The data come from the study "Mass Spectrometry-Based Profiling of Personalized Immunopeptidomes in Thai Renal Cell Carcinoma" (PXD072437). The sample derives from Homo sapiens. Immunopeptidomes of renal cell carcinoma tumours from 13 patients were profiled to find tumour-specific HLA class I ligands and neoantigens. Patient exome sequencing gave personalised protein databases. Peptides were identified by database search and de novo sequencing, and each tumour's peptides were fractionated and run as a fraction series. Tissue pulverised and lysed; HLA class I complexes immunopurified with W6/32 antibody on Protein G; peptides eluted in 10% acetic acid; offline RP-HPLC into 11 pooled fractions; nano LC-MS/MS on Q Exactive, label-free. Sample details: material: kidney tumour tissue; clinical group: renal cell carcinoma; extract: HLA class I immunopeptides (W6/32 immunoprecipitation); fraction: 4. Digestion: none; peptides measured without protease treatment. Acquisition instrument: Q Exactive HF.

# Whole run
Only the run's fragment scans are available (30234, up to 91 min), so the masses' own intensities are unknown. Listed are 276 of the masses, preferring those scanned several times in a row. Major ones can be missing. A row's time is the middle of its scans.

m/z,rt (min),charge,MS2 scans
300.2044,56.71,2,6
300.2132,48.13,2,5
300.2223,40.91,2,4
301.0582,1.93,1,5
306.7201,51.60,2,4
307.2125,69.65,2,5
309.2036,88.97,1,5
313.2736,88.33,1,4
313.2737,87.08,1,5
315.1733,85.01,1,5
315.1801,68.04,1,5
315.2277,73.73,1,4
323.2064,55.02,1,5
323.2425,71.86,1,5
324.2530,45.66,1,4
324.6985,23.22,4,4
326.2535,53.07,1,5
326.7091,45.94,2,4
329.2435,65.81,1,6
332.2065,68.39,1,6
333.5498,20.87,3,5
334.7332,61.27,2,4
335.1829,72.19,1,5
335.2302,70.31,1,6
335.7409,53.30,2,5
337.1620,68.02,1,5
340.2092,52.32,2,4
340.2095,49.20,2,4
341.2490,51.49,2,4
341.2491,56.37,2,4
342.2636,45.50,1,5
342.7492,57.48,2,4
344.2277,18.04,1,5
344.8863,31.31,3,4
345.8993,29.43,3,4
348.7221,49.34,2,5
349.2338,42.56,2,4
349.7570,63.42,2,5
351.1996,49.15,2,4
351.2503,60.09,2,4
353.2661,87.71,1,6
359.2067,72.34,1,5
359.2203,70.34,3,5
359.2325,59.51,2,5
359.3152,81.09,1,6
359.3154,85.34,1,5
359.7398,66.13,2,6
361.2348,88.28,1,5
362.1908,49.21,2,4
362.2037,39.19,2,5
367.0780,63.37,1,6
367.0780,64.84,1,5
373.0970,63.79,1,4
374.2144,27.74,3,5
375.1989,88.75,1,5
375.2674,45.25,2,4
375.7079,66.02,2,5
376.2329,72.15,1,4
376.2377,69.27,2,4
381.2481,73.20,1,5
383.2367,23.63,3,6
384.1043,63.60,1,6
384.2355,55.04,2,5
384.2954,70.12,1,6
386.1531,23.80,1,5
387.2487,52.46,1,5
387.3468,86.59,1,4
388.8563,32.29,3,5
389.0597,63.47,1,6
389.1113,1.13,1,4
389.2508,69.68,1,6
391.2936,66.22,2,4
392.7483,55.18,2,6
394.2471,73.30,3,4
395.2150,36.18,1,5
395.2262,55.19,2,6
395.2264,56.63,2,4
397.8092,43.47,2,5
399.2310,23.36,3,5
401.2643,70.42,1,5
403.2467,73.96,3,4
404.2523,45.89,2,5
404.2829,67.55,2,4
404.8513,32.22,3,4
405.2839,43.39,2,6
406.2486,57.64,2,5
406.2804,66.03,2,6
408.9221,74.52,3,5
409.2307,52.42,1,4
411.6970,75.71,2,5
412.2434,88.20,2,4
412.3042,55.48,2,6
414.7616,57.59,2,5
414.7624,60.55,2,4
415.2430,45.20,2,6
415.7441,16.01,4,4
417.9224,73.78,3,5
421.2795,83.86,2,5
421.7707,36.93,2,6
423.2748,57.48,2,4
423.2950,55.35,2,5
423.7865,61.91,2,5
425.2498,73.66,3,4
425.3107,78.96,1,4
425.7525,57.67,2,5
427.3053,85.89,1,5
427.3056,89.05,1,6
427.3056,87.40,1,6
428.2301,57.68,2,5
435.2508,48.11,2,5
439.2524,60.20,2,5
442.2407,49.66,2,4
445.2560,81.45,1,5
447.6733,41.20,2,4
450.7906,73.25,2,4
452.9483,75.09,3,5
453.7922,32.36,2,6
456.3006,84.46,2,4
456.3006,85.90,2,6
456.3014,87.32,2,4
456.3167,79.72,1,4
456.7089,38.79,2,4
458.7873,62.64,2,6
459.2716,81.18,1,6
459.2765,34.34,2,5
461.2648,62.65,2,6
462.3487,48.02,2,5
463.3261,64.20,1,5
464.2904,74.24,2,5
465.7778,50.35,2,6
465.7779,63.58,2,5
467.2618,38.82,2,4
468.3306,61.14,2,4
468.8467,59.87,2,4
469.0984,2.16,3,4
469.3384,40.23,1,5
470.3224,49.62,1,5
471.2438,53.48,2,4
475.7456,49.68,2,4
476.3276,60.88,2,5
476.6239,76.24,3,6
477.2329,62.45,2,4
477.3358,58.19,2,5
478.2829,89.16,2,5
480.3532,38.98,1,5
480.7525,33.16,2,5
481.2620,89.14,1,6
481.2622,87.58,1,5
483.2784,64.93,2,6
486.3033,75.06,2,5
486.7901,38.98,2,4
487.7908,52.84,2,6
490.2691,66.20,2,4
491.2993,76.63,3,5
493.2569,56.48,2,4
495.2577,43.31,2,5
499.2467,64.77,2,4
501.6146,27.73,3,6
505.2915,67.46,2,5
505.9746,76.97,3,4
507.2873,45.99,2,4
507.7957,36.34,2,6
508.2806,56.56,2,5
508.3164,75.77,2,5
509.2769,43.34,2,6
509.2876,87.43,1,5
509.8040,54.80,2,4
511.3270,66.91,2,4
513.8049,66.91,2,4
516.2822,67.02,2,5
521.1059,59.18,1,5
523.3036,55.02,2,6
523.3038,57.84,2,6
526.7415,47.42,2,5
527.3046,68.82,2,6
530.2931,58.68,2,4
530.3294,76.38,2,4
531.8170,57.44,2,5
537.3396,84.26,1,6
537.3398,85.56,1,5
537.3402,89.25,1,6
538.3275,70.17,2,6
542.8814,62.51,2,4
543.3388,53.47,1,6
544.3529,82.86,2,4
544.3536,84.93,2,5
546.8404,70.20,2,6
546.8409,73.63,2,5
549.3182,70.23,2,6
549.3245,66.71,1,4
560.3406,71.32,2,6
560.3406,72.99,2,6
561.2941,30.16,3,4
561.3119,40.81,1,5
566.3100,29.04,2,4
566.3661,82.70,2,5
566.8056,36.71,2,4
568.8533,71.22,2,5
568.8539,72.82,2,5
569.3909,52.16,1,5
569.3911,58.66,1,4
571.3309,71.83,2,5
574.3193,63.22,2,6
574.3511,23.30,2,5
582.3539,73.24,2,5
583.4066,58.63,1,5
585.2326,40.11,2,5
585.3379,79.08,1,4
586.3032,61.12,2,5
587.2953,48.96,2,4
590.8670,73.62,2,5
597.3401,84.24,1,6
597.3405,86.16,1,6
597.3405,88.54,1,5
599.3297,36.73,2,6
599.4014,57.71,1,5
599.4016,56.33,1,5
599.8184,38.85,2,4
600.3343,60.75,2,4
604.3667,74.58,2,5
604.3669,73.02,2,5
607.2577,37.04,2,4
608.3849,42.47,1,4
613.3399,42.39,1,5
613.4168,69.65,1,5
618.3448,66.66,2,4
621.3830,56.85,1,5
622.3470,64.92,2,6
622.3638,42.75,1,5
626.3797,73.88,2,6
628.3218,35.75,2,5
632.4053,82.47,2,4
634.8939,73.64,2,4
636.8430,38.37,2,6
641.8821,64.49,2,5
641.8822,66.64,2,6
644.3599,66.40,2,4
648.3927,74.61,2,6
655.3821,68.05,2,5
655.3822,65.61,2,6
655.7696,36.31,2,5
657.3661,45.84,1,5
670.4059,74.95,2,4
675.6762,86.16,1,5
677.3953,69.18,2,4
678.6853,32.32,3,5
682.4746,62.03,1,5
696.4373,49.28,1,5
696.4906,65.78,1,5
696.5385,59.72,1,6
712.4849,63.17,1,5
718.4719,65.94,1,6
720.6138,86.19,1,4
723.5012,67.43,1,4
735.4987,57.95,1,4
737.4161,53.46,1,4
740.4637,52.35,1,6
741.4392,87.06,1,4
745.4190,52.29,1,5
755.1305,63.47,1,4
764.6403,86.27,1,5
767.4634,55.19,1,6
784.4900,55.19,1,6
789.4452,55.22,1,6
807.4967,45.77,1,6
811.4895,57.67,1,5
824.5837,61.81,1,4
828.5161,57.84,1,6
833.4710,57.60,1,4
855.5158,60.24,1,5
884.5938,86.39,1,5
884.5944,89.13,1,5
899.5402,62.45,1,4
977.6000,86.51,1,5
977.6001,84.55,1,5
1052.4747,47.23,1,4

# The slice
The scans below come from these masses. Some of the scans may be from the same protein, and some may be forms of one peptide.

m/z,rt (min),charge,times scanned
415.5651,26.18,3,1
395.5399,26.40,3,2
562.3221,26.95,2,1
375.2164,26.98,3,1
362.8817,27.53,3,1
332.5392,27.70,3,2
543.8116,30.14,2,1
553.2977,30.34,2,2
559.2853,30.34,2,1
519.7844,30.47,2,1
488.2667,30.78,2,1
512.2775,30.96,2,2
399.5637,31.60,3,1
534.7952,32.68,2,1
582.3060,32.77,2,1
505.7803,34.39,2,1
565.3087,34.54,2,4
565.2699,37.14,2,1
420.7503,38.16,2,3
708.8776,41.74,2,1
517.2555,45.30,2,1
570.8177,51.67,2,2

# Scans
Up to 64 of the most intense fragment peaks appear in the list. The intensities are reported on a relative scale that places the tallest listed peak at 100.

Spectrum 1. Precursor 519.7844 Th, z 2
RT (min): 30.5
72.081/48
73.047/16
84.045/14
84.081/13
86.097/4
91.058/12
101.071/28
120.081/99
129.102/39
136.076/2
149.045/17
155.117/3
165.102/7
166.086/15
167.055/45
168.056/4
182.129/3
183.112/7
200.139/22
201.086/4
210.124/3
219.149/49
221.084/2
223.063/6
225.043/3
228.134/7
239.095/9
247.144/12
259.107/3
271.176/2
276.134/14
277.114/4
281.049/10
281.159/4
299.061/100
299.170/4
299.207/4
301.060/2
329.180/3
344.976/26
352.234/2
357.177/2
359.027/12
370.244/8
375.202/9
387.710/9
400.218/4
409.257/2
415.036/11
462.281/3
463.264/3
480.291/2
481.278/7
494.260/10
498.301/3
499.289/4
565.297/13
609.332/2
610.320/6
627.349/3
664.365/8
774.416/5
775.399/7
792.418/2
Assignment: VFQVAKAEF
Posterior probability: 99%
Protein: Macrophage-expressed gene 1 protein (MPEG1, Q2M385)
Matched peaks:
72.081/48 imm. V
73.047/16 none
84.045/14 imm. E-H2O
84.081/13 imm. K-NH3
86.097/4 none
91.058/12 none
101.071/28 imm. Q
120.081/99 imm. F
129.102/39 none
136.076/2 none
149.045/17 none
155.117/3 none
165.102/7 none
166.086/15 y1
167.055/45 none
168.056/4 none
182.129/3 none
183.112/7 none
200.139/22 none
201.086/4 none
210.124/3 none
219.149/49 a2
221.084/2 none
223.063/6 none
225.043/3 none
228.134/7 none
239.095/9 none
247.144/12 b2
259.107/3 none
271.176/2 int AKA
276.134/14 none
277.114/4 y2-H2O
281.049/10 none
281.159/4 none
299.061/100 none
299.170/4 int QVA
299.207/4 int VAK
301.060/2 none
329.180/3 int KAE
344.976/26 none
352.234/2 none
357.177/2 none
359.027/12 none
370.244/8 int VAKA
375.202/9 b3
387.710/9 y7-H2O++
400.218/4 int AKAE
409.257/2 none
415.036/11 none
462.281/3 none
463.264/3 none
480.291/2 none
481.278/7 none
494.260/10 y4
498.301/3 none
499.289/4 none
565.297/13 y5
609.332/2 none
610.320/6 none
627.349/3 none
664.365/8 y6
774.416/5 y7-H2O
775.399/7 y7-NH3
792.418/2 y7

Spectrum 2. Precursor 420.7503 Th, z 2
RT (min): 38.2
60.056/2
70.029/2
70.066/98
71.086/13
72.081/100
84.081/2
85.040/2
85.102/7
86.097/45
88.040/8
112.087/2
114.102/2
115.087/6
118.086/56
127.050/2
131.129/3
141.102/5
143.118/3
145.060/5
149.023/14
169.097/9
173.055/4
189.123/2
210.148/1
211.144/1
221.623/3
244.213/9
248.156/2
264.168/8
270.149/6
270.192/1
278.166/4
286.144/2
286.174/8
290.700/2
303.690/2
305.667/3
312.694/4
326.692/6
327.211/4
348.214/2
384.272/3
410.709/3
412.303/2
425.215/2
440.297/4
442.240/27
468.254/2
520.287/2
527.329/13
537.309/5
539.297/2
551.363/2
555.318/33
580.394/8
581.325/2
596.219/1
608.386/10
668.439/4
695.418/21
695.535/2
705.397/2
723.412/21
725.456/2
Assignment: DGIRLPAV
Posterior probability: 99%
Protein: RalA-binding protein 1 (RALBP1, Q15311)
Matched peaks:
60.056/2 none
70.029/2 none
70.066/98 imm. P
71.086/13 none
72.081/100 imm. V
84.081/2 none
85.040/2 none
85.102/7 none
86.097/45 imm. L/I
88.040/8 a1
112.087/2 imm. R-NH3
114.102/2 none
115.087/6 none
118.086/56 y1
127.050/2 none
131.129/3 none
141.102/5 int PA-CO
143.118/3 none
145.060/5 a2
149.023/14 none
169.097/9 int PA
173.055/4 b2
189.123/2 y2
210.148/1 none
211.144/1 int LP
221.623/3 b4++
244.213/9 none
248.156/2 none
264.168/8 none
270.149/6 none
270.192/1 int IR
278.166/4 b5++
286.144/2 b3
286.174/8 y3
290.700/2 none
303.690/2 none
305.667/3 none
312.694/4 none
326.692/6 b6++
327.211/4 int GIR
348.214/2 none
384.272/3 none
410.709/3 none
412.303/2 none
425.215/2 b4-NH3
440.297/4 int GIRL
442.240/27 b4
468.254/2 none
520.287/2 none
527.329/13 a5
537.309/5 b5-H2O
539.297/2 none
551.363/2 none
555.318/33 b5
580.394/8 none
581.325/2 none
596.219/1 none
608.386/10 none
668.439/4 y6
695.418/21 a7
695.535/2 none
705.397/2 b7-H2O
723.412/21 b7
725.456/2 y7

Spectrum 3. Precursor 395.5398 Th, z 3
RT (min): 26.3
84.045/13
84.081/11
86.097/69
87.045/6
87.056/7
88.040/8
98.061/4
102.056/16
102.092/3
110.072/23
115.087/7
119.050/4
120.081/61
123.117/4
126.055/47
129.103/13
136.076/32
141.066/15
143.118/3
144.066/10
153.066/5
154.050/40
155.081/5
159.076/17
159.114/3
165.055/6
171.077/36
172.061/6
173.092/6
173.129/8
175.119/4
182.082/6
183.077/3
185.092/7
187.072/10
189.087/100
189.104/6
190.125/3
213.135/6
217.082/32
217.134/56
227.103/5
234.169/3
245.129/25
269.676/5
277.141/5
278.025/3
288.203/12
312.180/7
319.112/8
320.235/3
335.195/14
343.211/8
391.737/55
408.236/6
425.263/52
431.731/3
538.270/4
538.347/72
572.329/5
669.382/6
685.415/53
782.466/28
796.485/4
Assignment: SEADPFLHRL
Posterior probability: 99%
Protein: Calcium-binding protein 1 (CABP1, Q9NZU7)
Matched peaks:
84.045/13 imm. E-H2O
84.081/11 none
86.097/69 imm. L/I
87.045/6 none
87.056/7 none
88.040/8 imm. D
98.061/4 none
102.056/16 imm. E
102.092/3 none
110.072/23 imm. H
115.087/7 none
119.050/4 none
120.081/61 imm. F
123.117/4 none
126.055/47 none
129.103/13 none
136.076/32 none
141.066/15 none
143.118/3 none
144.066/10 none
153.066/5 none
154.050/40 none
155.081/5 none
159.076/17 int AD-CO
159.114/3 none
165.055/6 none
171.077/36 none
172.061/6 none
173.092/6 none
173.129/8 none
175.119/4 none
182.082/6 none
183.077/3 none
185.092/7 none
187.072/10 int AD
189.087/100 a2
189.104/6 none
190.125/3 none
213.135/6 y3++
217.082/32 b2
217.134/56 int PF-CO
227.103/5 none
234.169/3 none
245.129/25 int PF
269.676/5 y4++
277.141/5 none
278.025/3 none
288.203/12 y2
312.180/7 none
319.112/8 none
320.235/3 none
335.195/14 none
343.211/8 y5++
391.737/55 y6++
408.236/6 y3-NH3
425.263/52 y3
431.731/3 none
538.270/4 none
538.347/72 y4
572.329/5 none
669.382/6 none
685.415/53 y5
782.466/28 y6
796.485/4 none

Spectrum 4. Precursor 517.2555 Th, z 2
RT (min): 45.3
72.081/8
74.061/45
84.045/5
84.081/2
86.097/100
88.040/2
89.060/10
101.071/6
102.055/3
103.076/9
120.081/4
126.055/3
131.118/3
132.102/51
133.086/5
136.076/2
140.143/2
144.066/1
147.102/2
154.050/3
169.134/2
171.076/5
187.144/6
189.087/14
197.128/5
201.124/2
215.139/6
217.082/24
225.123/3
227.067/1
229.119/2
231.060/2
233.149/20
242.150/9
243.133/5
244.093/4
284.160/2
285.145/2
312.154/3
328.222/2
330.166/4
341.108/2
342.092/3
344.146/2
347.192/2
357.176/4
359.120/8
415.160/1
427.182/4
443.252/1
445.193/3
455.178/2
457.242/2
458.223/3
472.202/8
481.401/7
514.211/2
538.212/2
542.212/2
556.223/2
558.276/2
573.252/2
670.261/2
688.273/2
Assignment: SELQDDLTL
Posterior probability: 99%
Protein: Rho GTPase-activating protein 1 (ARHGAP1, Q07960)
Matched peaks:
72.081/8 none
74.061/45 imm. T
84.045/5 imm. E-H2O
84.081/2 none
86.097/100 imm. L/I
88.040/2 imm. D
89.060/10 none
101.071/6 imm. Q
102.055/3 imm. E
103.076/9 none
120.081/4 none
126.055/3 none
131.118/3 none
132.102/51 y1
133.086/5 none
136.076/2 none
140.143/2 none
144.066/1 none
147.102/2 none
154.050/3 none
169.134/2 none
171.076/5 none
187.144/6 none
189.087/14 a2
197.128/5 none
201.124/2 int DL-CO
215.139/6 y2-H2O
217.082/24 b2
225.123/3 int EL-H2O
227.067/1 none
229.119/2 int DL
231.060/2 int DD
233.149/20 y2
242.150/9 int LQ
243.133/5 int EL
244.093/4 int QD
284.160/2 none
285.145/2 none
312.154/3 b3-H2O
328.222/2 y3-H2O
330.166/4 b3
341.108/2 none
342.092/3 none
344.146/2 int DDL
347.192/2 none
357.176/4 int LQD
359.120/8 int QDD
415.160/1 none
427.182/4 none
443.252/1 y4-H2O
445.193/3 int DDLT
455.178/2 none
457.242/2 none
458.223/3 b4
472.202/8 int LQDD
481.401/7 none
514.211/2 none
538.212/2 none
542.212/2 none
556.223/2 b5-NH3
558.276/2 y5-H2O
573.252/2 b5
670.261/2 b6-H2O
688.273/2 b6

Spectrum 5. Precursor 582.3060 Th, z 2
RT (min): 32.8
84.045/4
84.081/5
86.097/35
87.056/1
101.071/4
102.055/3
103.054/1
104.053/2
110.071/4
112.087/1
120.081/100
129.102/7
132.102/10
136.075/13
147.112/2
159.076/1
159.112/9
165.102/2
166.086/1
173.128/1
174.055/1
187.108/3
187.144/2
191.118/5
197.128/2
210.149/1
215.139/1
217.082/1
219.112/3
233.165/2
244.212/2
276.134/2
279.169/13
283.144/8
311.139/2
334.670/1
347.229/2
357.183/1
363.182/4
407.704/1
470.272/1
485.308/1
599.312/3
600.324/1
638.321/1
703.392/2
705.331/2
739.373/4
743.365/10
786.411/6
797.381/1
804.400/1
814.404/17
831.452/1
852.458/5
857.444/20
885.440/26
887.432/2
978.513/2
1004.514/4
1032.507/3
Assignment: REAIESGAAFL
Posterior probability: 99%
Protein: Activating signal cointegrator 1 complex subunit 3 (ASCC3, Q8N3C0)
Matched peaks:
84.045/4 imm. E-H2O
84.081/5 none
86.097/35 imm. L/I
87.056/1 none
101.071/4 none
102.055/3 imm. E
103.054/1 none
104.053/2 none
110.071/4 none
112.087/1 imm. R-NH3
120.081/100 imm. F
129.102/7 none
132.102/10 y1
136.075/13 none
147.112/2 none
159.076/1 none
159.112/9 none
165.102/2 none
166.086/1 none
173.128/1 none
174.055/1 none
187.108/3 none
187.144/2 none
191.118/5 int AF-CO
197.128/2 none
210.149/1 none
215.139/1 none
217.082/1 int ES
219.112/3 int AF
233.165/2 none
244.212/2 none
276.134/2 none
279.169/13 y2
283.144/8 none
311.139/2 none
334.670/1 b6-H2O++
347.229/2 none
357.183/1 b3
363.182/4 b7-H2O++
407.704/1 b8++
470.272/1 b4
485.308/1 none
599.312/3 b5
600.324/1 none
638.321/1 none
703.392/2 none
705.331/2 none
739.373/4 none
743.365/10 b7
786.411/6 a8
797.381/1 b8-NH3
804.400/1 none
814.404/17 b8
831.452/1 none
852.458/5 none
857.444/20 a9
885.440/26 b9
887.432/2 none
978.513/2 none
1004.514/4 a10
1032.507/3 b10

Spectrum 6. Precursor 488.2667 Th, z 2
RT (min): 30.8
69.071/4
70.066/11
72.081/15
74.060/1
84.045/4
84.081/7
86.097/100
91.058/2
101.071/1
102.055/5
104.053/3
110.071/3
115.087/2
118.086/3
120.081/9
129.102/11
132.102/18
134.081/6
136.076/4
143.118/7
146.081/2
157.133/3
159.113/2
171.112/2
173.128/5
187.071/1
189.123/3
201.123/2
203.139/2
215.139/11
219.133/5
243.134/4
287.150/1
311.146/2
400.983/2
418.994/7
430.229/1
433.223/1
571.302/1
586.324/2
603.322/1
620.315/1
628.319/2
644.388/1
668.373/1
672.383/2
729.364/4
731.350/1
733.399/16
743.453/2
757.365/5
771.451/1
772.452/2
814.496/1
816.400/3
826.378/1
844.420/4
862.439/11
Assignment: IEFRGPSGL
Posterior probability: 99%
Protein: NADH-cytochrome b5 reductase 3 (CYB5R3, P00387)
Matched peaks:
69.071/4 none
70.066/11 imm. P
72.081/15 none
74.060/1 none
84.045/4 imm. E-H2O
84.081/7 none
86.097/100 imm. L/I
91.058/2 none
101.071/1 none
102.055/5 imm. E
104.053/3 none
110.071/3 none
115.087/2 none
118.086/3 none
120.081/9 imm. F
129.102/11 none
132.102/18 y1
134.081/6 none
136.076/4 none
143.118/7 none
146.081/2 none
157.133/3 none
159.113/2 none
171.112/2 y2-H2O
173.128/5 none
187.071/1 none
189.123/3 y2
201.123/2 none
203.139/2 none
215.139/11 a2
219.133/5 none
243.134/4 b2
287.150/1 none
311.146/2 none
400.983/2 none
418.994/7 none
430.229/1 y5
433.223/1 none
571.302/1 none
586.324/2 y6
603.322/1 b5
620.315/1 none
628.319/2 none
644.388/1 none
668.373/1 none
672.383/2 none
729.364/4 none
731.350/1 none
733.399/16 y7
743.453/2 none
757.365/5 none
771.451/1 none
772.452/2 none
814.496/1 none
816.400/3 none
826.378/1 none
844.420/4 b8
862.439/11 y8

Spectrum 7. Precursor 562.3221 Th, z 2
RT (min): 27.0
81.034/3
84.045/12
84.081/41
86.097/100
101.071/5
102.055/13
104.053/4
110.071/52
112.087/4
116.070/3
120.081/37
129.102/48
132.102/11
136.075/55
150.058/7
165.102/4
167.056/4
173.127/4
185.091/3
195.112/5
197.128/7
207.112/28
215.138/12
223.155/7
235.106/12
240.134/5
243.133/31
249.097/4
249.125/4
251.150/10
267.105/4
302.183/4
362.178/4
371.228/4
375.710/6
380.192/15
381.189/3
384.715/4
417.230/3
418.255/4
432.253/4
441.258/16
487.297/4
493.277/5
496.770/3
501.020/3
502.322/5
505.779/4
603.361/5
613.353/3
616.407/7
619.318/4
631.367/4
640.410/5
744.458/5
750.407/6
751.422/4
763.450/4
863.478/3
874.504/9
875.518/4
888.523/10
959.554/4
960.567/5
Assignment: LEHLEKLEL
Posterior probability: 99%
Protein: Leucine-rich repeat serine/threonine-protein kinase 2 (LRRK2, Q5S007)
Matched peaks:
81.034/3 none
84.045/12 imm. E-H2O
84.081/41 imm. K-NH3
86.097/100 imm. L/I
101.071/5 none
102.055/13 imm. E
104.053/4 none
110.071/52 imm. H
112.087/4 none
116.070/3 none
120.081/37 none
129.102/48 none
132.102/11 y1
136.075/55 none
150.058/7 none
165.102/4 none
167.056/4 none
173.127/4 none
185.091/3 none
195.112/5 none
197.128/7 none
207.112/28 none
215.138/12 a2
223.155/7 int HL-CO
235.106/12 none
240.134/5 none
243.133/31 b2
249.097/4 none
249.125/4 none
251.150/10 int HL
267.105/4 none
302.183/4 none
362.178/4 b3-H2O
371.228/4 int LEK
375.710/6 b6++
380.192/15 b3
381.189/3 none
384.715/4 none
417.230/3 none
418.255/4 none
432.253/4 b7++
441.258/16 y7++
487.297/4 none
493.277/5 b4
496.770/3 b8++
501.020/3 none
502.322/5 y4
505.779/4 y8++
603.361/5 none
613.353/3 y5-H2O
616.407/7 none
619.318/4 none
631.367/4 y5
640.410/5 none
744.458/5 none
750.407/6 b6
751.422/4 none
763.450/4 none
863.478/3 none
874.504/9 none
875.518/4 none
888.523/10 none
959.554/4 none
960.567/5 none

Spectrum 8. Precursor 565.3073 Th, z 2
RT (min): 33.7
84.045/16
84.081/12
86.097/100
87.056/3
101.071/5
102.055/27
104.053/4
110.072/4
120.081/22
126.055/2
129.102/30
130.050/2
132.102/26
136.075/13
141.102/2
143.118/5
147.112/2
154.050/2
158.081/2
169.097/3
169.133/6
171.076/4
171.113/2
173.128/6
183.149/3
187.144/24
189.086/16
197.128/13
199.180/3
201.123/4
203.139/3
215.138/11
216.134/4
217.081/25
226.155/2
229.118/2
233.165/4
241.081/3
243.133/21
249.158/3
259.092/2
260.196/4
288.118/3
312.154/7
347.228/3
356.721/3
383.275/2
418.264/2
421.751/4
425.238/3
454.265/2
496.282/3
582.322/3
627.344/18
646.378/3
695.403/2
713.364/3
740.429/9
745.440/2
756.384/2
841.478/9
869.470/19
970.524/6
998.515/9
Assignment: SEAPVDLASKL
Posterior probability: 99%
Protein: TERF1-interacting nuclear factor 2 (TINF2, Q9BSI4)
Matched peaks:
84.045/16 imm. E-H2O
84.081/12 imm. K-NH3
86.097/100 imm. L/I
87.056/3 none
101.071/5 none
102.055/27 imm. E
104.053/4 none
110.072/4 none
120.081/22 none
126.055/2 none
129.102/30 none
130.050/2 none
132.102/26 y1
136.075/13 none
141.102/2 none
143.118/5 none
147.112/2 none
154.050/2 none
158.081/2 none
169.097/3 none
169.133/6 none
171.076/4 none
171.113/2 none
173.128/6 none
183.149/3 none
187.144/24 none
189.086/16 a2
197.128/13 none
199.180/3 none
201.123/4 none
203.139/3 none
215.138/11 none
216.134/4 none
217.081/25 b2
226.155/2 none
229.118/2 none
233.165/4 none
241.081/3 none
243.133/21 none
249.158/3 none
259.092/2 none
260.196/4 y2
288.118/3 b3
312.154/7 int PVD
347.228/3 y3
356.721/3 none
383.275/2 none
418.264/2 y4
421.751/4 y8++
425.238/3 int PVDL
454.265/2 none
496.282/3 none
582.322/3 none
627.344/18 none
646.378/3 y6
695.403/2 none
713.364/3 none
740.429/9 none
745.440/2 y7
756.384/2 none
841.478/9 none
869.470/19 none
970.524/6 none
998.515/9 b10

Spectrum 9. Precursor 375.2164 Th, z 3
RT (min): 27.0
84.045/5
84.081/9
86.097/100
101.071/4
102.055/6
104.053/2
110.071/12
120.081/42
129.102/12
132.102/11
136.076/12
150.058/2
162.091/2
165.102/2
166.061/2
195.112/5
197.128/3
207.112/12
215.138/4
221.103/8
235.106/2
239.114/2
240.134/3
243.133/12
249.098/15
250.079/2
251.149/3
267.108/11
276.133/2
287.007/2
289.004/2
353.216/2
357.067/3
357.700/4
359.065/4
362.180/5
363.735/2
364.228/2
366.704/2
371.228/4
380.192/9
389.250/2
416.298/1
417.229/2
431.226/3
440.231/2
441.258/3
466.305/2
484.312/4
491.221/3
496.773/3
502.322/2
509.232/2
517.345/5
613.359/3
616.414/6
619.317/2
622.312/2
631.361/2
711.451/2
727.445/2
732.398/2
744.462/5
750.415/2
The same neutral mass as scan 7, at another charge and at about the same time. The peaks in common include scan 7's b2, b3, b6, b8++, y1, y4, y5 and y7++.
Assignment: LEHLEKLEL
Posterior probability: 99%
Protein: Leucine-rich repeat serine/threonine-protein kinase 2 (LRRK2, Q5S007)
Matched peaks:
84.045/5 imm. E-H2O
84.081/9 imm. K-NH3
86.097/100 imm. L/I
101.071/4 none
102.055/6 imm. E
104.053/2 none
110.071/12 imm. H
120.081/42 none
129.102/12 none
132.102/11 y1
136.076/12 none
150.058/2 none
162.091/2 none
165.102/2 none
166.061/2 none
195.112/5 none
197.128/3 none
207.112/12 none
215.138/4 a2
221.103/8 none
235.106/2 none
239.114/2 int EH-CO
240.134/3 none
243.133/12 b2
249.098/15 int EH-H2O
250.079/2 none
251.149/3 int HL
267.108/11 int EH
276.133/2 none
287.007/2 none
289.004/2 none
353.216/2 int LEK-H2O
357.067/3 none
357.700/4 none
359.065/4 none
362.180/5 b3-H2O
363.735/2 none
364.228/2 none
366.704/2 b6-H2O++
371.228/4 int LEK
380.192/9 b3
389.250/2 none
416.298/1 none
417.229/2 none
431.226/3 none
440.231/2 none
441.258/3 y7++
466.305/2 none
484.312/4 y4-H2O
491.221/3 none
496.773/3 b8++
502.322/2 y4
509.232/2 int EHLE
517.345/5 none
613.359/3 y5-H2O
616.414/6 none
619.317/2 none
622.312/2 b5
631.361/2 y5
711.451/2 none
727.445/2 none
732.398/2 b6-H2O
744.462/5 none
750.415/2 b6

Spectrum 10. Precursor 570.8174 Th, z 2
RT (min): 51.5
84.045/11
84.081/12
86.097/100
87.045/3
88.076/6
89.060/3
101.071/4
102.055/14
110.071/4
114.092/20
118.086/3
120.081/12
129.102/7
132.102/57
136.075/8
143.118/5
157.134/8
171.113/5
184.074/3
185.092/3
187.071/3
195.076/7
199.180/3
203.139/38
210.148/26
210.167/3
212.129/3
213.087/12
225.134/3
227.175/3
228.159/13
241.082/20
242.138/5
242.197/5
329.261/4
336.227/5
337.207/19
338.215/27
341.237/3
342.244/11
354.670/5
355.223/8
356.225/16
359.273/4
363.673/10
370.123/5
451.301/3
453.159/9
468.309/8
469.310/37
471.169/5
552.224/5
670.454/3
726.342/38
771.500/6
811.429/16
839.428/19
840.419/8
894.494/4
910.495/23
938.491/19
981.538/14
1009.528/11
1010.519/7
Assignment: [-17.0265]-QEETVRIVAL
Posterior probability: 99%
Protein: Thyroid receptor-interacting protein 6 (TRIP6, Q15654) (or a close relative)
Matched peaks:
84.045/11 a1
84.081/12 none
86.097/100 imm. L/I
87.045/3 none
88.076/6 none
89.060/3 none
101.071/4 imm. Q
102.055/14 imm. E
110.071/4 none
114.092/20 y1-H2O
118.086/3 none
120.081/12 none
129.102/7 none
132.102/57 y1
136.075/8 none
143.118/5 int VA-CO
157.134/8 none
171.113/5 int VA
184.074/3 none
185.092/3 none
187.071/3 none
195.076/7 none
199.180/3 none
203.139/38 y2
210.148/26 none
210.167/3 none
212.129/3 none
213.087/12 a2
225.134/3 none
227.175/3 none
228.159/13 none
241.082/20 b2
242.138/5 none
242.197/5 none
329.261/4 none
336.227/5 none
337.207/19 none
338.215/27 none
341.237/3 none
342.244/11 none
354.670/5 b6-H2O++
355.223/8 none
356.225/16 none
359.273/4 none
363.673/10 b6++
370.123/5 b3
451.301/3 none
453.159/9 b4-H2O
468.309/8 none
469.310/37 none
471.169/5 b4
552.224/5 b5-H2O
670.454/3 y6
726.342/38 b6
771.500/6 y7
811.429/16 a7
839.428/19 b7
840.419/8 none
894.494/4 none
910.495/23 a8
938.491/19 b8
981.538/14 a9
1009.528/11 b9
1010.519/7 none

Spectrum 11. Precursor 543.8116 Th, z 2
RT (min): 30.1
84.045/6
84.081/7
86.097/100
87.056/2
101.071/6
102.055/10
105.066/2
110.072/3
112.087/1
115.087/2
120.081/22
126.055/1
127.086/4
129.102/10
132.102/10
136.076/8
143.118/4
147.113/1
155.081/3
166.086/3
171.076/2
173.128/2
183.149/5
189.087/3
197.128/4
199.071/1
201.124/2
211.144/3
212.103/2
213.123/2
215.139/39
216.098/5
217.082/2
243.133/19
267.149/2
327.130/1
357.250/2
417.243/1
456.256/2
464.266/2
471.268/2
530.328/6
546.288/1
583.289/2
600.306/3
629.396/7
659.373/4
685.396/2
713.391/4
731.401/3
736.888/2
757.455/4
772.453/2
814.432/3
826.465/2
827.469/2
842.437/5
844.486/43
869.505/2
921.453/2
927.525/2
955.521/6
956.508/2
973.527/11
Assignment: LESQVRELL
Posterior probability: 99%
Protein: Cytospin-B (SPECC1, Q5M775)
Matched peaks:
84.045/6 imm. E-H2O
84.081/7 none
86.097/100 imm. L/I
87.056/2 none
101.071/6 imm. Q
102.055/10 imm. E
105.066/2 none
110.072/3 none
112.087/1 imm. R-NH3
115.087/2 none
120.081/22 none
126.055/1 none
127.086/4 none
129.102/10 none
132.102/10 y1
136.076/8 none
143.118/4 none
147.113/1 none
155.081/3 none
166.086/3 none
171.076/2 none
173.128/2 none
183.149/5 none
189.087/3 int ES-CO
197.128/4 none
199.071/1 int ES-H2O
201.124/2 none
211.144/3 none
212.103/2 none
213.123/2 none
215.139/39 a2
216.098/5 int SQ
217.082/2 int ES
243.133/19 b2
267.149/2 none
327.130/1 none
357.250/2 none
417.243/1 none
456.256/2 none
464.266/2 none
471.268/2 int SQVR
530.328/6 y4
546.288/1 none
583.289/2 none
600.306/3 none
629.396/7 y5
659.373/4 none
685.396/2 a6
713.391/4 b6
731.401/3 none
736.888/2 none
757.455/4 y6
772.453/2 none
814.432/3 none
826.465/2 none
827.469/2 none
842.437/5 b7
844.486/43 y7
869.505/2 none
921.453/2 none
927.525/2 a8
955.521/6 b8
956.508/2 y8-NH3
973.527/11 y8

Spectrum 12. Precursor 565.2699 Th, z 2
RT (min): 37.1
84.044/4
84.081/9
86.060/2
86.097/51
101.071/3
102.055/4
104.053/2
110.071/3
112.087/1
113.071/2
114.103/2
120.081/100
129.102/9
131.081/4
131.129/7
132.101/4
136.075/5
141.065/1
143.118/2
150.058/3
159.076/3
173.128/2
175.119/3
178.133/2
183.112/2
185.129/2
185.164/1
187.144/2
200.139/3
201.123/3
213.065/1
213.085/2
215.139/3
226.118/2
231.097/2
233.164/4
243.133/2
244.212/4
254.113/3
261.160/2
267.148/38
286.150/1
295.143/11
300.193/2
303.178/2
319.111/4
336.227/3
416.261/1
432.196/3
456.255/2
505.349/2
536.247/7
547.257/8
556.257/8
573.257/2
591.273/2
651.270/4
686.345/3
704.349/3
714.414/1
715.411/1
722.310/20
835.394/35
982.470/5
Assignment: FFLADRTEM
Posterior probability: 99%
Protein: ASNSD1 upstream open reading frame protein (ASDURF, L0R819)
Matched peaks:
84.044/4 imm. E-H2O
84.081/9 none
86.060/2 none
86.097/51 imm. L/I
101.071/3 none
102.055/4 imm. E
104.053/2 imm. M
110.071/3 none
112.087/1 imm. R-NH3
113.071/2 none
114.103/2 none
120.081/100 imm. F
129.102/9 none
131.081/4 none
131.129/7 none
132.101/4 none
136.075/5 none
141.065/1 none
143.118/2 none
150.058/3 y1
159.076/3 none
173.128/2 none
175.119/3 none
178.133/2 none
183.112/2 none
185.129/2 int LA
185.164/1 none
187.144/2 none
200.139/3 none
201.123/3 none
213.065/1 none
213.085/2 int TE-H2O
215.139/3 none
226.118/2 none
231.097/2 int TE
233.164/4 int FL-CO
243.133/2 none
244.212/4 none
254.113/3 none
261.160/2 int FL
267.148/38 a2
286.150/1 none
295.143/11 b2
300.193/2 none
303.178/2 none
319.111/4 none
336.227/3 none
416.261/1 none
432.196/3 none
456.255/2 int LADR
505.349/2 none
536.247/7 y4
547.257/8 none
556.257/8 p-H2O++
573.257/2 none
591.273/2 none
651.270/4 y5
686.345/3 none
704.349/3 none
714.414/1 none
715.411/1 none
722.310/20 y6
835.394/35 y7
982.470/5 y8

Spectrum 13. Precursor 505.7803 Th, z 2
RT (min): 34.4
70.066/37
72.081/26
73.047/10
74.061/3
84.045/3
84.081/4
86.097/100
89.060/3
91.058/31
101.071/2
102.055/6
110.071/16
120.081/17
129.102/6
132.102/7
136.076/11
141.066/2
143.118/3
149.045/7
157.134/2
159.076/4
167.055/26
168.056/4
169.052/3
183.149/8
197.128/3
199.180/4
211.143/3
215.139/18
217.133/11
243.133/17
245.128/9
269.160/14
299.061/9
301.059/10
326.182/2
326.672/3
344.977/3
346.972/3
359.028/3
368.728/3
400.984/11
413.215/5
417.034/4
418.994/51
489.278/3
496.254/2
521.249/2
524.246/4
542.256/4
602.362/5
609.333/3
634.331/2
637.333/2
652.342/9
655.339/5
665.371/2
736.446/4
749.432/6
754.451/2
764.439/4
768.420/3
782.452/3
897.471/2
Assignment: IEILESGHL
Posterior probability: 99%
Protein: DNA polymerase lambda (POLL, Q9UGP5)
Matched peaks:
70.066/37 none
72.081/26 none
73.047/10 none
74.061/3 none
84.045/3 imm. E-H2O
84.081/4 none
86.097/100 imm. L/I
89.060/3 none
91.058/31 none
101.071/2 none
102.055/6 imm. E
110.071/16 imm. H
120.081/17 none
129.102/6 none
132.102/7 y1
136.076/11 none
141.066/2 none
143.118/3 none
149.045/7 none
157.134/2 none
159.076/4 none
167.055/26 none
168.056/4 none
169.052/3 none
183.149/8 none
197.128/3 none
199.180/4 none
211.143/3 none
215.139/18 a2
217.133/11 none
243.133/17 b2
245.128/9 none
269.160/14 y2
299.061/9 none
301.059/10 none
326.182/2 y3
326.672/3 none
344.977/3 none
346.972/3 none
359.028/3 none
368.728/3 none
400.984/11 none
413.215/5 y4
417.034/4 none
418.994/51 none
489.278/3 none
496.254/2 none
521.249/2 none
524.246/4 y5-H2O
542.256/4 y5
602.362/5 none
609.333/3 none
634.331/2 none
637.333/2 y6-H2O
652.342/9 none
655.339/5 y6
665.371/2 none
736.446/4 none
749.432/6 none
754.451/2 none
764.439/4 none
768.420/3 y7
782.452/3 none
897.471/2 y8

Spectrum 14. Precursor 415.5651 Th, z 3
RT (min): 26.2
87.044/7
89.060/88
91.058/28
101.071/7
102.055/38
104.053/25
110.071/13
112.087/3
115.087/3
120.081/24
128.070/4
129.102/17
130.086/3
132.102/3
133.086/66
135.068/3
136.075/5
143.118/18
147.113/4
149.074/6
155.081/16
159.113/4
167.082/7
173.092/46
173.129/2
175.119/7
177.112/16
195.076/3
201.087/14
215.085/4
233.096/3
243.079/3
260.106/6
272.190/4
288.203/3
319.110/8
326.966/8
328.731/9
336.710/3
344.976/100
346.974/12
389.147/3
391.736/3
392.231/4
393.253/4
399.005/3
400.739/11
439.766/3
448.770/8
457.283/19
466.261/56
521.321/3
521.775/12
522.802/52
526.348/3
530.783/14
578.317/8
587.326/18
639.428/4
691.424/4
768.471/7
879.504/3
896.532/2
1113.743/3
Assignment: AEMQELRVRL
Posterior probability: 99%
Protein: Cell cycle and apoptosis regulator protein 2 (CCAR2, Q8N163)
Matched peaks:
87.044/7 none
89.060/88 none
91.058/28 none
101.071/7 imm. Q
102.055/38 imm. E
104.053/25 imm. M
110.071/13 none
112.087/3 imm. R-NH3
115.087/3 none
120.081/24 none
128.070/4 none
129.102/17 none
130.086/3 none
132.102/3 y1
133.086/66 none
135.068/3 none
136.075/5 none
143.118/18 none
147.113/4 none
149.074/6 none
155.081/16 none
159.113/4 none
167.082/7 none
173.092/46 a2
173.129/2 none
175.119/7 none
177.112/16 none
195.076/3 none
201.087/14 b2
215.085/4 none
233.096/3 none
243.079/3 none
260.106/6 none
272.190/4 y4++
288.203/3 y2
319.110/8 none
326.966/8 none
328.731/9 y5++
336.710/3 none
344.976/100 none
346.974/12 none
389.147/3 int EMQ
391.736/3 none
392.231/4 none
393.253/4 y6++
399.005/3 none
400.739/11 none
439.766/3 none
448.770/8 y7-NH3++
457.283/19 y7++
466.261/56 none
521.321/3 none
521.775/12 none
522.802/52 y8++
526.348/3 y4-NH3
530.783/14 none
578.317/8 y9-H2O++
587.326/18 y9++
639.428/4 y5-NH3
691.424/4 none
768.471/7 y6-NH3
879.504/3 none
896.532/2 y7-NH3
1113.743/3 none

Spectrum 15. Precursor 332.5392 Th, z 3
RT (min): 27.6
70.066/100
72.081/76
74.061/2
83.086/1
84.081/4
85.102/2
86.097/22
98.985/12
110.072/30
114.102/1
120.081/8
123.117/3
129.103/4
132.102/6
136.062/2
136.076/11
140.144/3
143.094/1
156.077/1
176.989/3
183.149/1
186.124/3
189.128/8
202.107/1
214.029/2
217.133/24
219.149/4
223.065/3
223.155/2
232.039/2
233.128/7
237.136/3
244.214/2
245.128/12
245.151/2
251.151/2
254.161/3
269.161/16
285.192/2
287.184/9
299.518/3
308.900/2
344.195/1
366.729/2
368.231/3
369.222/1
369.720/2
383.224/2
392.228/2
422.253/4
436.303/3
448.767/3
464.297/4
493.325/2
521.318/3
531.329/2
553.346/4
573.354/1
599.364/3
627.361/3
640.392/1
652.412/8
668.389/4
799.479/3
Assignment: VPFVGKVHI
Posterior probability: 99%
Protein: GTP cyclohydrolase 1 (GCH1, P30793)
Matched peaks:
70.066/100 imm. P
72.081/76 imm. V
74.061/2 none
83.086/1 none
84.081/4 imm. K-NH3
85.102/2 none
86.097/22 imm. L/I
98.985/12 none
110.072/30 imm. H
114.102/1 none
120.081/8 imm. F
123.117/3 none
129.103/4 none
132.102/6 y1
136.062/2 none
136.076/11 none
140.144/3 none
143.094/1 none
156.077/1 none
176.989/3 none
183.149/1 none
186.124/3 int GK
189.128/8 none
202.107/1 none
214.029/2 none
217.133/24 int PF-CO
219.149/4 none
223.065/3 none
223.155/2 none
232.039/2 none
233.128/7 none
237.136/3 int VH
244.214/2 none
245.128/12 int PF
245.151/2 none
251.151/2 y2-H2O
254.161/3 none
269.161/16 y2
285.192/2 int VGK
287.184/9 none
299.518/3 y8+++
308.900/2 none
344.195/1 b3
366.729/2 none
368.231/3 y3
369.222/1 none
369.720/2 none
383.224/2 none
392.228/2 none
422.253/4 int GKVH
436.303/3 none
448.767/3 y8++
464.297/4 none
493.325/2 none
521.318/3 none
531.329/2 none
553.346/4 y5
573.354/1 none
599.364/3 none
627.361/3 none
640.392/1 none
652.412/8 y6
668.389/4 none
799.479/3 y7

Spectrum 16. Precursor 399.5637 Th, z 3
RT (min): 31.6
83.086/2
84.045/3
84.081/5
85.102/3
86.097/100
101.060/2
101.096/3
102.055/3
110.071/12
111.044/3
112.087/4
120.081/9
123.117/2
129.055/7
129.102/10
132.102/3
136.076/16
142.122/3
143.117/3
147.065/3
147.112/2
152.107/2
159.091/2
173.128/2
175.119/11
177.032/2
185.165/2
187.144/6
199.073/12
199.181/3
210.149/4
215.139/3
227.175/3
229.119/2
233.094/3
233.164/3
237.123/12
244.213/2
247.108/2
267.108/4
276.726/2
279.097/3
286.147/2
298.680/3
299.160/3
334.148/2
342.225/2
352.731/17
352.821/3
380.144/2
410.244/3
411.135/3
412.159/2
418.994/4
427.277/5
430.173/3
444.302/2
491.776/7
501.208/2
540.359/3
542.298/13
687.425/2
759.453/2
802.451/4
Assignment: ITYDFIIRR
Posterior probability: 99%
Protein: Neuronal acetylcholine receptor subunit beta-2 (CHRNB2, P17787)
Matched peaks:
83.086/2 none
84.045/3 none
84.081/5 none
85.102/3 none
86.097/100 imm. L/I
101.060/2 none
101.096/3 none
102.055/3 none
110.071/12 none
111.044/3 none
112.087/4 imm. R-NH3
120.081/9 imm. F
123.117/2 none
129.055/7 none
129.102/10 none
132.102/3 none
136.076/16 imm. Y
142.122/3 none
143.117/3 none
147.065/3 none
147.112/2 none
152.107/2 none
159.091/2 none
173.128/2 none
175.119/11 y1
177.032/2 none
185.165/2 none
187.144/6 a2
199.073/12 none
199.181/3 int II-CO
210.149/4 none
215.139/3 b2
227.175/3 int II
229.119/2 none
233.094/3 none
233.164/3 none
237.123/12 none
244.213/2 none
247.108/2 none
267.108/4 none
276.726/2 none
279.097/3 int YD
286.147/2 none
298.680/3 none
299.160/3 none
334.148/2 none
342.225/2 none
352.731/17 y5++
352.821/3 none
380.144/2 int TYD
410.244/3 y6++
411.135/3 none
412.159/2 none
418.994/4 none
427.277/5 y3-NH3
430.173/3 none
444.302/2 y3
491.776/7 y7++
501.208/2 none
540.359/3 y4-NH3
542.298/13 y8++
687.425/2 y5-NH3
759.453/2 none
802.451/4 y6-NH3

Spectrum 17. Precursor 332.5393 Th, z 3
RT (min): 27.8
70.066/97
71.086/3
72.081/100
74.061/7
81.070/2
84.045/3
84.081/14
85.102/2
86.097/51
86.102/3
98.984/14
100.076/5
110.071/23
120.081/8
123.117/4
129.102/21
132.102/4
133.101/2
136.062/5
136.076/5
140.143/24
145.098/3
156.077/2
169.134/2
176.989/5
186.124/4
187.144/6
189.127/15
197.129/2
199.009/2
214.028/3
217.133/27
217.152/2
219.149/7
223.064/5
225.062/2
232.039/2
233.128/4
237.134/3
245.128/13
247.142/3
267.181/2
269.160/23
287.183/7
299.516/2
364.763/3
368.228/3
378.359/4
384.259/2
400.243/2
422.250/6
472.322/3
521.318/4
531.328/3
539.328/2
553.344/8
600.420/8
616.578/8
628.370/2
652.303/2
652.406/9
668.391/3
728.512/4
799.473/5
The same precursor as scan 15 and at about the same time. Shared peaks include scan 15's y1, y2, y3, y5, y6, y7 and y8+++.
Assignment: VPFVGKVHI
Posterior probability: 99%
Protein: GTP cyclohydrolase 1 (GCH1, P30793)
Matched peaks:
70.066/97 imm. P
71.086/3 none
72.081/100 imm. V
74.061/7 none
81.070/2 none
84.045/3 none
84.081/14 imm. K-NH3
85.102/2 none
86.097/51 imm. L/I
86.102/3 none
98.984/14 none
100.076/5 none
110.071/23 imm. H
120.081/8 imm. F
123.117/4 none
129.102/21 none
132.102/4 y1
133.101/2 none
136.062/5 none
136.076/5 none
140.143/24 none
145.098/3 none
156.077/2 none
169.134/2 a2
176.989/5 none
186.124/4 int GK
187.144/6 none
189.127/15 none
197.129/2 b2
199.009/2 none
214.028/3 none
217.133/27 int PF-CO
217.152/2 none
219.149/7 int FV-CO
223.064/5 none
225.062/2 none
232.039/2 none
233.128/4 none
237.134/3 int VH
245.128/13 int PF
247.142/3 int FV
267.181/2 none
269.160/23 y2
287.183/7 none
299.516/2 y8+++
364.763/3 none
368.228/3 y3
378.359/4 none
384.259/2 int VGKV
400.243/2 y7++
422.250/6 int GKVH
472.322/3 none
521.318/4 none
531.328/3 none
539.328/2 none
553.344/8 y5
600.420/8 none
616.578/8 none
628.370/2 b6
652.303/2 none
652.406/9 y6
668.391/3 none
728.512/4 none
799.473/5 y7

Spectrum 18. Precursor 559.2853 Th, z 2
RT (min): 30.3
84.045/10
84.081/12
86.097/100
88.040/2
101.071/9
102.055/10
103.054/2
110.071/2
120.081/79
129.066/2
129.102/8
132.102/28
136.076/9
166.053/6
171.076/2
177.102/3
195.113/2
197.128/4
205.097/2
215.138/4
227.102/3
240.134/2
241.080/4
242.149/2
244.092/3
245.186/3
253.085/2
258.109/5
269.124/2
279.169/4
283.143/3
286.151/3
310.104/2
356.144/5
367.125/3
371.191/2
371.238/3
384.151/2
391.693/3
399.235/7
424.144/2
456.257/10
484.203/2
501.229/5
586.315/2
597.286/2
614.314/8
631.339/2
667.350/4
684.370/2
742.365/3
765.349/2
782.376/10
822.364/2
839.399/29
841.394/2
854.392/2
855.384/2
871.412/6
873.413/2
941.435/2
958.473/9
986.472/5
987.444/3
Assignment: REIGPNDGFL
Posterior probability: 99%
Protein: Dual specificity protein phosphatase 3 (DUSP3, P51452)
Matched peaks:
84.045/10 imm. E-H2O
84.081/12 none
86.097/100 imm. L/I
88.040/2 imm. D
101.071/9 none
102.055/10 imm. E
103.054/2 none
110.071/2 none
120.081/79 imm. F
129.066/2 none
129.102/8 none
132.102/28 y1
136.076/9 none
166.053/6 none
171.076/2 none
177.102/3 int GF-CO
195.113/2 none
197.128/4 none
205.097/2 int GF
215.138/4 none
227.102/3 none
240.134/2 none
241.080/4 none
242.149/2 none
244.092/3 none
245.186/3 none
253.085/2 none
258.109/5 none
269.124/2 b2-NH3
279.169/4 y2
283.143/3 none
286.151/3 b2
310.104/2 none
356.144/5 none
367.125/3 none
371.191/2 none
371.238/3 a3
384.151/2 int GPND
391.693/3 b7++
399.235/7 b3
424.144/2 none
456.257/10 b4
484.203/2 none
501.229/5 none
586.315/2 none
597.286/2 none
614.314/8 none
631.339/2 none
667.350/4 b6
684.370/2 none
742.365/3 none
765.349/2 b7-NH3
782.376/10 b7
822.364/2 b8-NH3
839.399/29 b8
841.394/2 none
854.392/2 none
855.384/2 none
871.412/6 none
873.413/2 none
941.435/2 none
958.473/9 a9
986.472/5 b9
987.444/3 none

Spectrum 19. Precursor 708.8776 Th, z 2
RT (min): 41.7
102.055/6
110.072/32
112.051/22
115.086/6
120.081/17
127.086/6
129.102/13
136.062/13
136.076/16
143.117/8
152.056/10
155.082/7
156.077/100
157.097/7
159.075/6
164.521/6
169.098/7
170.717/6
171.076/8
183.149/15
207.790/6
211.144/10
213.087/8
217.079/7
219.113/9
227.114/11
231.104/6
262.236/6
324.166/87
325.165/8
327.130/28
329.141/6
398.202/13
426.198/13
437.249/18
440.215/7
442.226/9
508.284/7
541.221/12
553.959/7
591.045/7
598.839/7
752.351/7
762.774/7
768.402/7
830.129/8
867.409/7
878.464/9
Assignment: IPDNVDAALALPAH
Posterior probability: 99%
Protein: Vitronectin (VTN, P04004)
Matched peaks:
102.055/6 none
110.072/32 imm. H
112.051/22 none
115.086/6 none
120.081/17 none
127.086/6 none
129.102/13 none
136.062/13 none
136.076/16 none
143.117/8 none
152.056/10 none
155.082/7 none
156.077/100 y1
157.097/7 none
159.075/6 none
164.521/6 none
169.098/7 int PA
170.717/6 none
171.076/8 none
183.149/15 a2
207.790/6 none
211.144/10 b2
213.087/8 int PD
217.079/7 none
219.113/9 none
227.114/11 y2
231.104/6 none
262.236/6 none
324.166/87 y3
325.165/8 none
327.130/28 int PDN
329.141/6 none
398.202/13 none
426.198/13 int PDNV
437.249/18 y4
440.215/7 b4
442.226/9 none
508.284/7 y5
541.221/12 int PDNVD
553.959/7 none
591.045/7 none
598.839/7 none
752.351/7 none
762.774/7 none
768.402/7 none
830.129/8 none
867.409/7 none
878.464/9 y9

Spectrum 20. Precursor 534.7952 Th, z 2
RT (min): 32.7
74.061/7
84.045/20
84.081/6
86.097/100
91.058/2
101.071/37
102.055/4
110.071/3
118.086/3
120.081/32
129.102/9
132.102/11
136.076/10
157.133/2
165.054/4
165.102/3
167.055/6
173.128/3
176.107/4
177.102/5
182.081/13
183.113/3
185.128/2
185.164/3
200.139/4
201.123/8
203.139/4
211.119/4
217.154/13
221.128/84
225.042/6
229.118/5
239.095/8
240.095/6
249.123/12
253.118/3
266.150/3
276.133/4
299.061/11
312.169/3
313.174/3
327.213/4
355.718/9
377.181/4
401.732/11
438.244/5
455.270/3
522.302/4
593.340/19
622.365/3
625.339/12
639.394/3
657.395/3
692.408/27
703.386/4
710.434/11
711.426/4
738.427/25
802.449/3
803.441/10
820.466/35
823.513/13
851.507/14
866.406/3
Assignment: TFQVARIAY
Posterior probability: 99%
Protein: PTB-containing, cubilin and LRP1-interacting protein (PID1, Q7Z2X4)
Matched peaks:
74.061/7 a1
84.045/20 imm. Q-NH3
84.081/6 none
86.097/100 imm. L/I
91.058/2 none
101.071/37 imm. Q
102.055/4 none
110.071/3 none
118.086/3 none
120.081/32 imm. F
129.102/9 none
132.102/11 none
136.076/10 imm. Y
157.133/2 int IA-CO
165.054/4 none
165.102/3 none
167.055/6 none
173.128/3 none
176.107/4 none
177.102/5 none
182.081/13 y1
183.113/3 none
185.128/2 int IA
185.164/3 none
200.139/4 none
201.123/8 none
203.139/4 none
211.119/4 none
217.154/13 none
221.128/84 a2
225.042/6 none
229.118/5 none
239.095/8 none
240.095/6 none
249.123/12 b2
253.118/3 y2
266.150/3 none
276.133/4 int FQ
299.061/11 none
312.169/3 none
313.174/3 none
327.213/4 int VAR
355.718/9 none
377.181/4 b3
401.732/11 none
438.244/5 none
455.270/3 int QVAR
522.302/4 y4
593.340/19 y5
622.365/3 none
625.339/12 none
639.394/3 none
657.395/3 none
692.408/27 y6
703.386/4 b6
710.434/11 none
711.426/4 none
738.427/25 none
802.449/3 none
803.441/10 y7-NH3
820.466/35 y7
823.513/13 none
851.507/14 none
866.406/3 none

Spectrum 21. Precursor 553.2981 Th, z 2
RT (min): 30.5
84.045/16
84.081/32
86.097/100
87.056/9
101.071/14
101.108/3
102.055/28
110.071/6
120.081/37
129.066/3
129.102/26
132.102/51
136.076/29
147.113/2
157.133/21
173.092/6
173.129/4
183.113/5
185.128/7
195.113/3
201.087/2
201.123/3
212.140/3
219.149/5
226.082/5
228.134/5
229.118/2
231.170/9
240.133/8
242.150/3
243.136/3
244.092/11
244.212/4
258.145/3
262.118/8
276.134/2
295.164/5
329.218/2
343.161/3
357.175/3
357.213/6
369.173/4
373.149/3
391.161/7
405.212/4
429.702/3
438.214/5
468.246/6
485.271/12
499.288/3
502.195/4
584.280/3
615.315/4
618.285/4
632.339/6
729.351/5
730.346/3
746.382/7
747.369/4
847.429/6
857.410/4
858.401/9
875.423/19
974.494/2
Assignment: KEVQFNEVL
Posterior probability: 99%
Protein: Dynein regulatory complex subunit 4 (GAS8, O95995)
Matched peaks:
84.045/16 imm. E-H2O
84.081/32 imm. K-NH3
86.097/100 imm. L/I
87.056/9 imm. N
101.071/14 imm. Q
101.108/3 a1
102.055/28 imm. E
110.071/6 none
120.081/37 imm. F
129.066/3 none
129.102/26 none
132.102/51 y1
136.076/29 none
147.113/2 none
157.133/21 none
173.092/6 none
173.129/4 none
183.113/5 none
185.128/7 none
195.113/3 none
201.087/2 none
201.123/3 int EV-CO
212.140/3 none
219.149/5 none
226.082/5 int NE-H2O
228.134/5 int VQ
229.118/2 int EV
231.170/9 y2
240.133/8 b2-H2O
242.150/3 none
243.136/3 b4++
244.092/11 int NE
244.212/4 none
258.145/3 b2
262.118/8 int FN
276.134/2 int QF
295.164/5 none
329.218/2 a3
343.161/3 int NEV
357.175/3 int EVQ
357.213/6 b3
369.173/4 none
373.149/3 int FNE-H2O
391.161/7 int FNE
405.212/4 none
429.702/3 b7-NH3++
438.214/5 b7++
468.246/6 b4-NH3
485.271/12 b4
499.288/3 none
502.195/4 none
584.280/3 none
615.315/4 b5-NH3
618.285/4 none
632.339/6 b5
729.351/5 b6-NH3
730.346/3 none
746.382/7 b6
747.369/4 none
847.429/6 a7
857.410/4 b7-H2O
858.401/9 b7-NH3
875.423/19 b7
974.494/2 b8

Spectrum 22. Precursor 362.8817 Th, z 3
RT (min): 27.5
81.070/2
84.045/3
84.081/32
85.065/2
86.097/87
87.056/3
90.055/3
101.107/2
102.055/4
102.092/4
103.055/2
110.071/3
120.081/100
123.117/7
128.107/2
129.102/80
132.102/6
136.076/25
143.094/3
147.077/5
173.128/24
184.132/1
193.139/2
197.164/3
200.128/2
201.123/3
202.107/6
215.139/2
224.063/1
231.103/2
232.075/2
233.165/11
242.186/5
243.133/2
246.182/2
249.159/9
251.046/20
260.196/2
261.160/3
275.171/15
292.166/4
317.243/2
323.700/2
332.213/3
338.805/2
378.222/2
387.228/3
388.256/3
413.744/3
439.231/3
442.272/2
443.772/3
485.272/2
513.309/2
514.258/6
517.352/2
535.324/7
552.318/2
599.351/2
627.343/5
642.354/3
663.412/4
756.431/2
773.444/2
Assignment: FLYKFIKGA
Posterior probability: 99%
Protein: DNA mismatch repair protein Msh6 (MSH6, P52701)
Matched peaks:
81.070/2 none
84.045/3 none
84.081/32 imm. K-NH3
85.065/2 none
86.097/87 imm. L/I
87.056/3 none
90.055/3 y1
101.107/2 imm. K
102.055/4 none
102.092/4 none
103.055/2 none
110.071/3 none
120.081/100 imm. F
123.117/7 none
128.107/2 none
129.102/80 none
132.102/6 none
136.076/25 imm. Y
143.094/3 none
147.077/5 y2
173.128/24 none
184.132/1 none
193.139/2 none
197.164/3 none
200.128/2 none
201.123/3 none
202.107/6 none
215.139/2 none
224.063/1 none
231.103/2 none
232.075/2 none
233.165/11 a2
242.186/5 int IK
243.133/2 none
246.182/2 none
249.159/9 none
251.046/20 none
260.196/2 none
261.160/3 b2
275.171/15 y3
292.166/4 int YK
317.243/2 none
323.700/2 y6-NH3++
332.213/3 y6++
338.805/2 none
378.222/2 none
387.228/3 none
388.256/3 y4
413.744/3 y7++
439.231/3 int YKF
442.272/2 none
443.772/3 none
485.272/2 none
513.309/2 none
514.258/6 none
517.352/2 int KFIK
535.324/7 y5
552.318/2 b4
599.351/2 none
627.343/5 none
642.354/3 none
663.412/4 y6
756.431/2 none
773.444/2 none

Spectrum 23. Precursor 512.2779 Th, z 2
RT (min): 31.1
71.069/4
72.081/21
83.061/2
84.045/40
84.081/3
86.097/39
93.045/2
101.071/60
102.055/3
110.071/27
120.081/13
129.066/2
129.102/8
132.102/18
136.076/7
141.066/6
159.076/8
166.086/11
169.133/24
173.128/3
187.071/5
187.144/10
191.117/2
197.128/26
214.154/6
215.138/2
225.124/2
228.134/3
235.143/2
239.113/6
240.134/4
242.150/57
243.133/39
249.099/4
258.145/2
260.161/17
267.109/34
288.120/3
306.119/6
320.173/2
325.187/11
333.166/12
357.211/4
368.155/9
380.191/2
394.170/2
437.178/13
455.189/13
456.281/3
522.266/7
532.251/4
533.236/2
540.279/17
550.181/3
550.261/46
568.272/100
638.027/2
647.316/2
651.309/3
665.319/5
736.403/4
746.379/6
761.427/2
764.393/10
Assignment: HETSLPVQL
Posterior probability: 99%
Protein: Leucine-rich repeat serine/threonine-protein kinase 2 (LRRK2, Q5S007)
Matched peaks:
71.069/4 none
72.081/21 imm. V
83.061/2 none
84.045/40 imm. E-H2O
84.081/3 none
86.097/39 imm. L/I
93.045/2 none
101.071/60 imm. Q
102.055/3 imm. E
110.071/27 imm. H
120.081/13 none
129.066/2 none
129.102/8 none
132.102/18 y1
136.076/7 none
141.066/6 none
159.076/8 none
166.086/11 none
169.133/24 int PV-CO
173.128/3 none
187.071/5 none
187.144/10 none
191.117/2 none
197.128/26 int PV
214.154/6 none
215.138/2 none
225.124/2 none
228.134/3 int VQ
235.143/2 none
239.113/6 a2
240.134/4 none
242.150/57 y2-H2O
243.133/39 y2-NH3
249.099/4 b2-H2O
258.145/2 none
260.161/17 y2
267.109/34 b2
288.120/3 none
306.119/6 none
320.173/2 none
325.187/11 int PVQ
333.166/12 b6++
357.211/4 none
368.155/9 b3
380.191/2 none
394.170/2 none
437.178/13 b4-H2O
455.189/13 b4
456.281/3 y4
522.266/7 none
532.251/4 none
533.236/2 none
540.279/17 a5
550.181/3 none
550.261/46 b5-H2O
568.272/100 b5
638.027/2 none
647.316/2 b6-H2O
651.309/3 none
665.319/5 b6
736.403/4 a7
746.379/6 b7-H2O
761.427/2 none
764.393/10 b7

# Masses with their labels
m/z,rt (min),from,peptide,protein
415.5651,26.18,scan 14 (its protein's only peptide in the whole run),AEMQELRVRL,CCAR2 (rests on one peptide)
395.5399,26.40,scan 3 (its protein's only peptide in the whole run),SEADPFLHRL,CABP1 (rests on one peptide)
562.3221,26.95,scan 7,LEHLEKLEL,LRRK2
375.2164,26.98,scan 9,LEHLEKLEL,LRRK2
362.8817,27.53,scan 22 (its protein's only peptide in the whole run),FLYKFIKGA,MSH6 (rests on one peptide)
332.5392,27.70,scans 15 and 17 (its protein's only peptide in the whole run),VPFVGKVHI,GCH1 (rests on one peptide)
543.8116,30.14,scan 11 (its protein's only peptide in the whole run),LESQVRELL,SPECC1 (rests on one peptide)
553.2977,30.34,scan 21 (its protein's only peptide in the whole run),KEVQFNEVL,GAS8 (rests on one peptide)
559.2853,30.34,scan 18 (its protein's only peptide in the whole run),REIGPNDGFL,DUSP3 (rests on one peptide)
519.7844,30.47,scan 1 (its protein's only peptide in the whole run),VFQVAKAEF,MPEG1 (rests on one peptide)
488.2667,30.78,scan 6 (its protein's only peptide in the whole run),IEFRGPSGL,CYB5R3 (rests on one peptide)
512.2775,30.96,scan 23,HETSLPVQL,LRRK2
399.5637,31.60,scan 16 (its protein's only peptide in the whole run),ITYDFIIRR,CHRNB2 (rests on one peptide)
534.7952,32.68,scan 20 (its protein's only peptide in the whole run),TFQVARIAY,PID1 (rests on one peptide)
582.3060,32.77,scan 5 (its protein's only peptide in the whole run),REAIESGAAFL,ASCC3 (rests on one peptide)
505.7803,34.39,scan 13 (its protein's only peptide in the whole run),IEILESGHL,POLL (rests on one peptide)
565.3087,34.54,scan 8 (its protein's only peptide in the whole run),SEAPVDLASKL,TINF2 (rests on one peptide)
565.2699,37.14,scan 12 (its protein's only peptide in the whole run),FFLADRTEM,ASDURF (rests on one peptide)
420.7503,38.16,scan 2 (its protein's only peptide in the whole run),DGIRLPAV,RALBP1 (rests on one peptide)
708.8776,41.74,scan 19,IPDNVDAALALPAH,VTN
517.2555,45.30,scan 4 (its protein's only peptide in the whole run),SELQDDLTL,ARHGAP1 (rests on one peptide)
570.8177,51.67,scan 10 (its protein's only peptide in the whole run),[-17.0265]-QEETVRIVAL,TRIP6 (or a close relative) (rests on one peptide)

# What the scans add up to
- Scans 7, 9 and 23: 2 peptides of Leucine-rich repeat serine/threonine-protein kinase 2 (LRRK2, Q5S007). These scans cover residues 494-502 and 1010-1018 of its 2527 residues.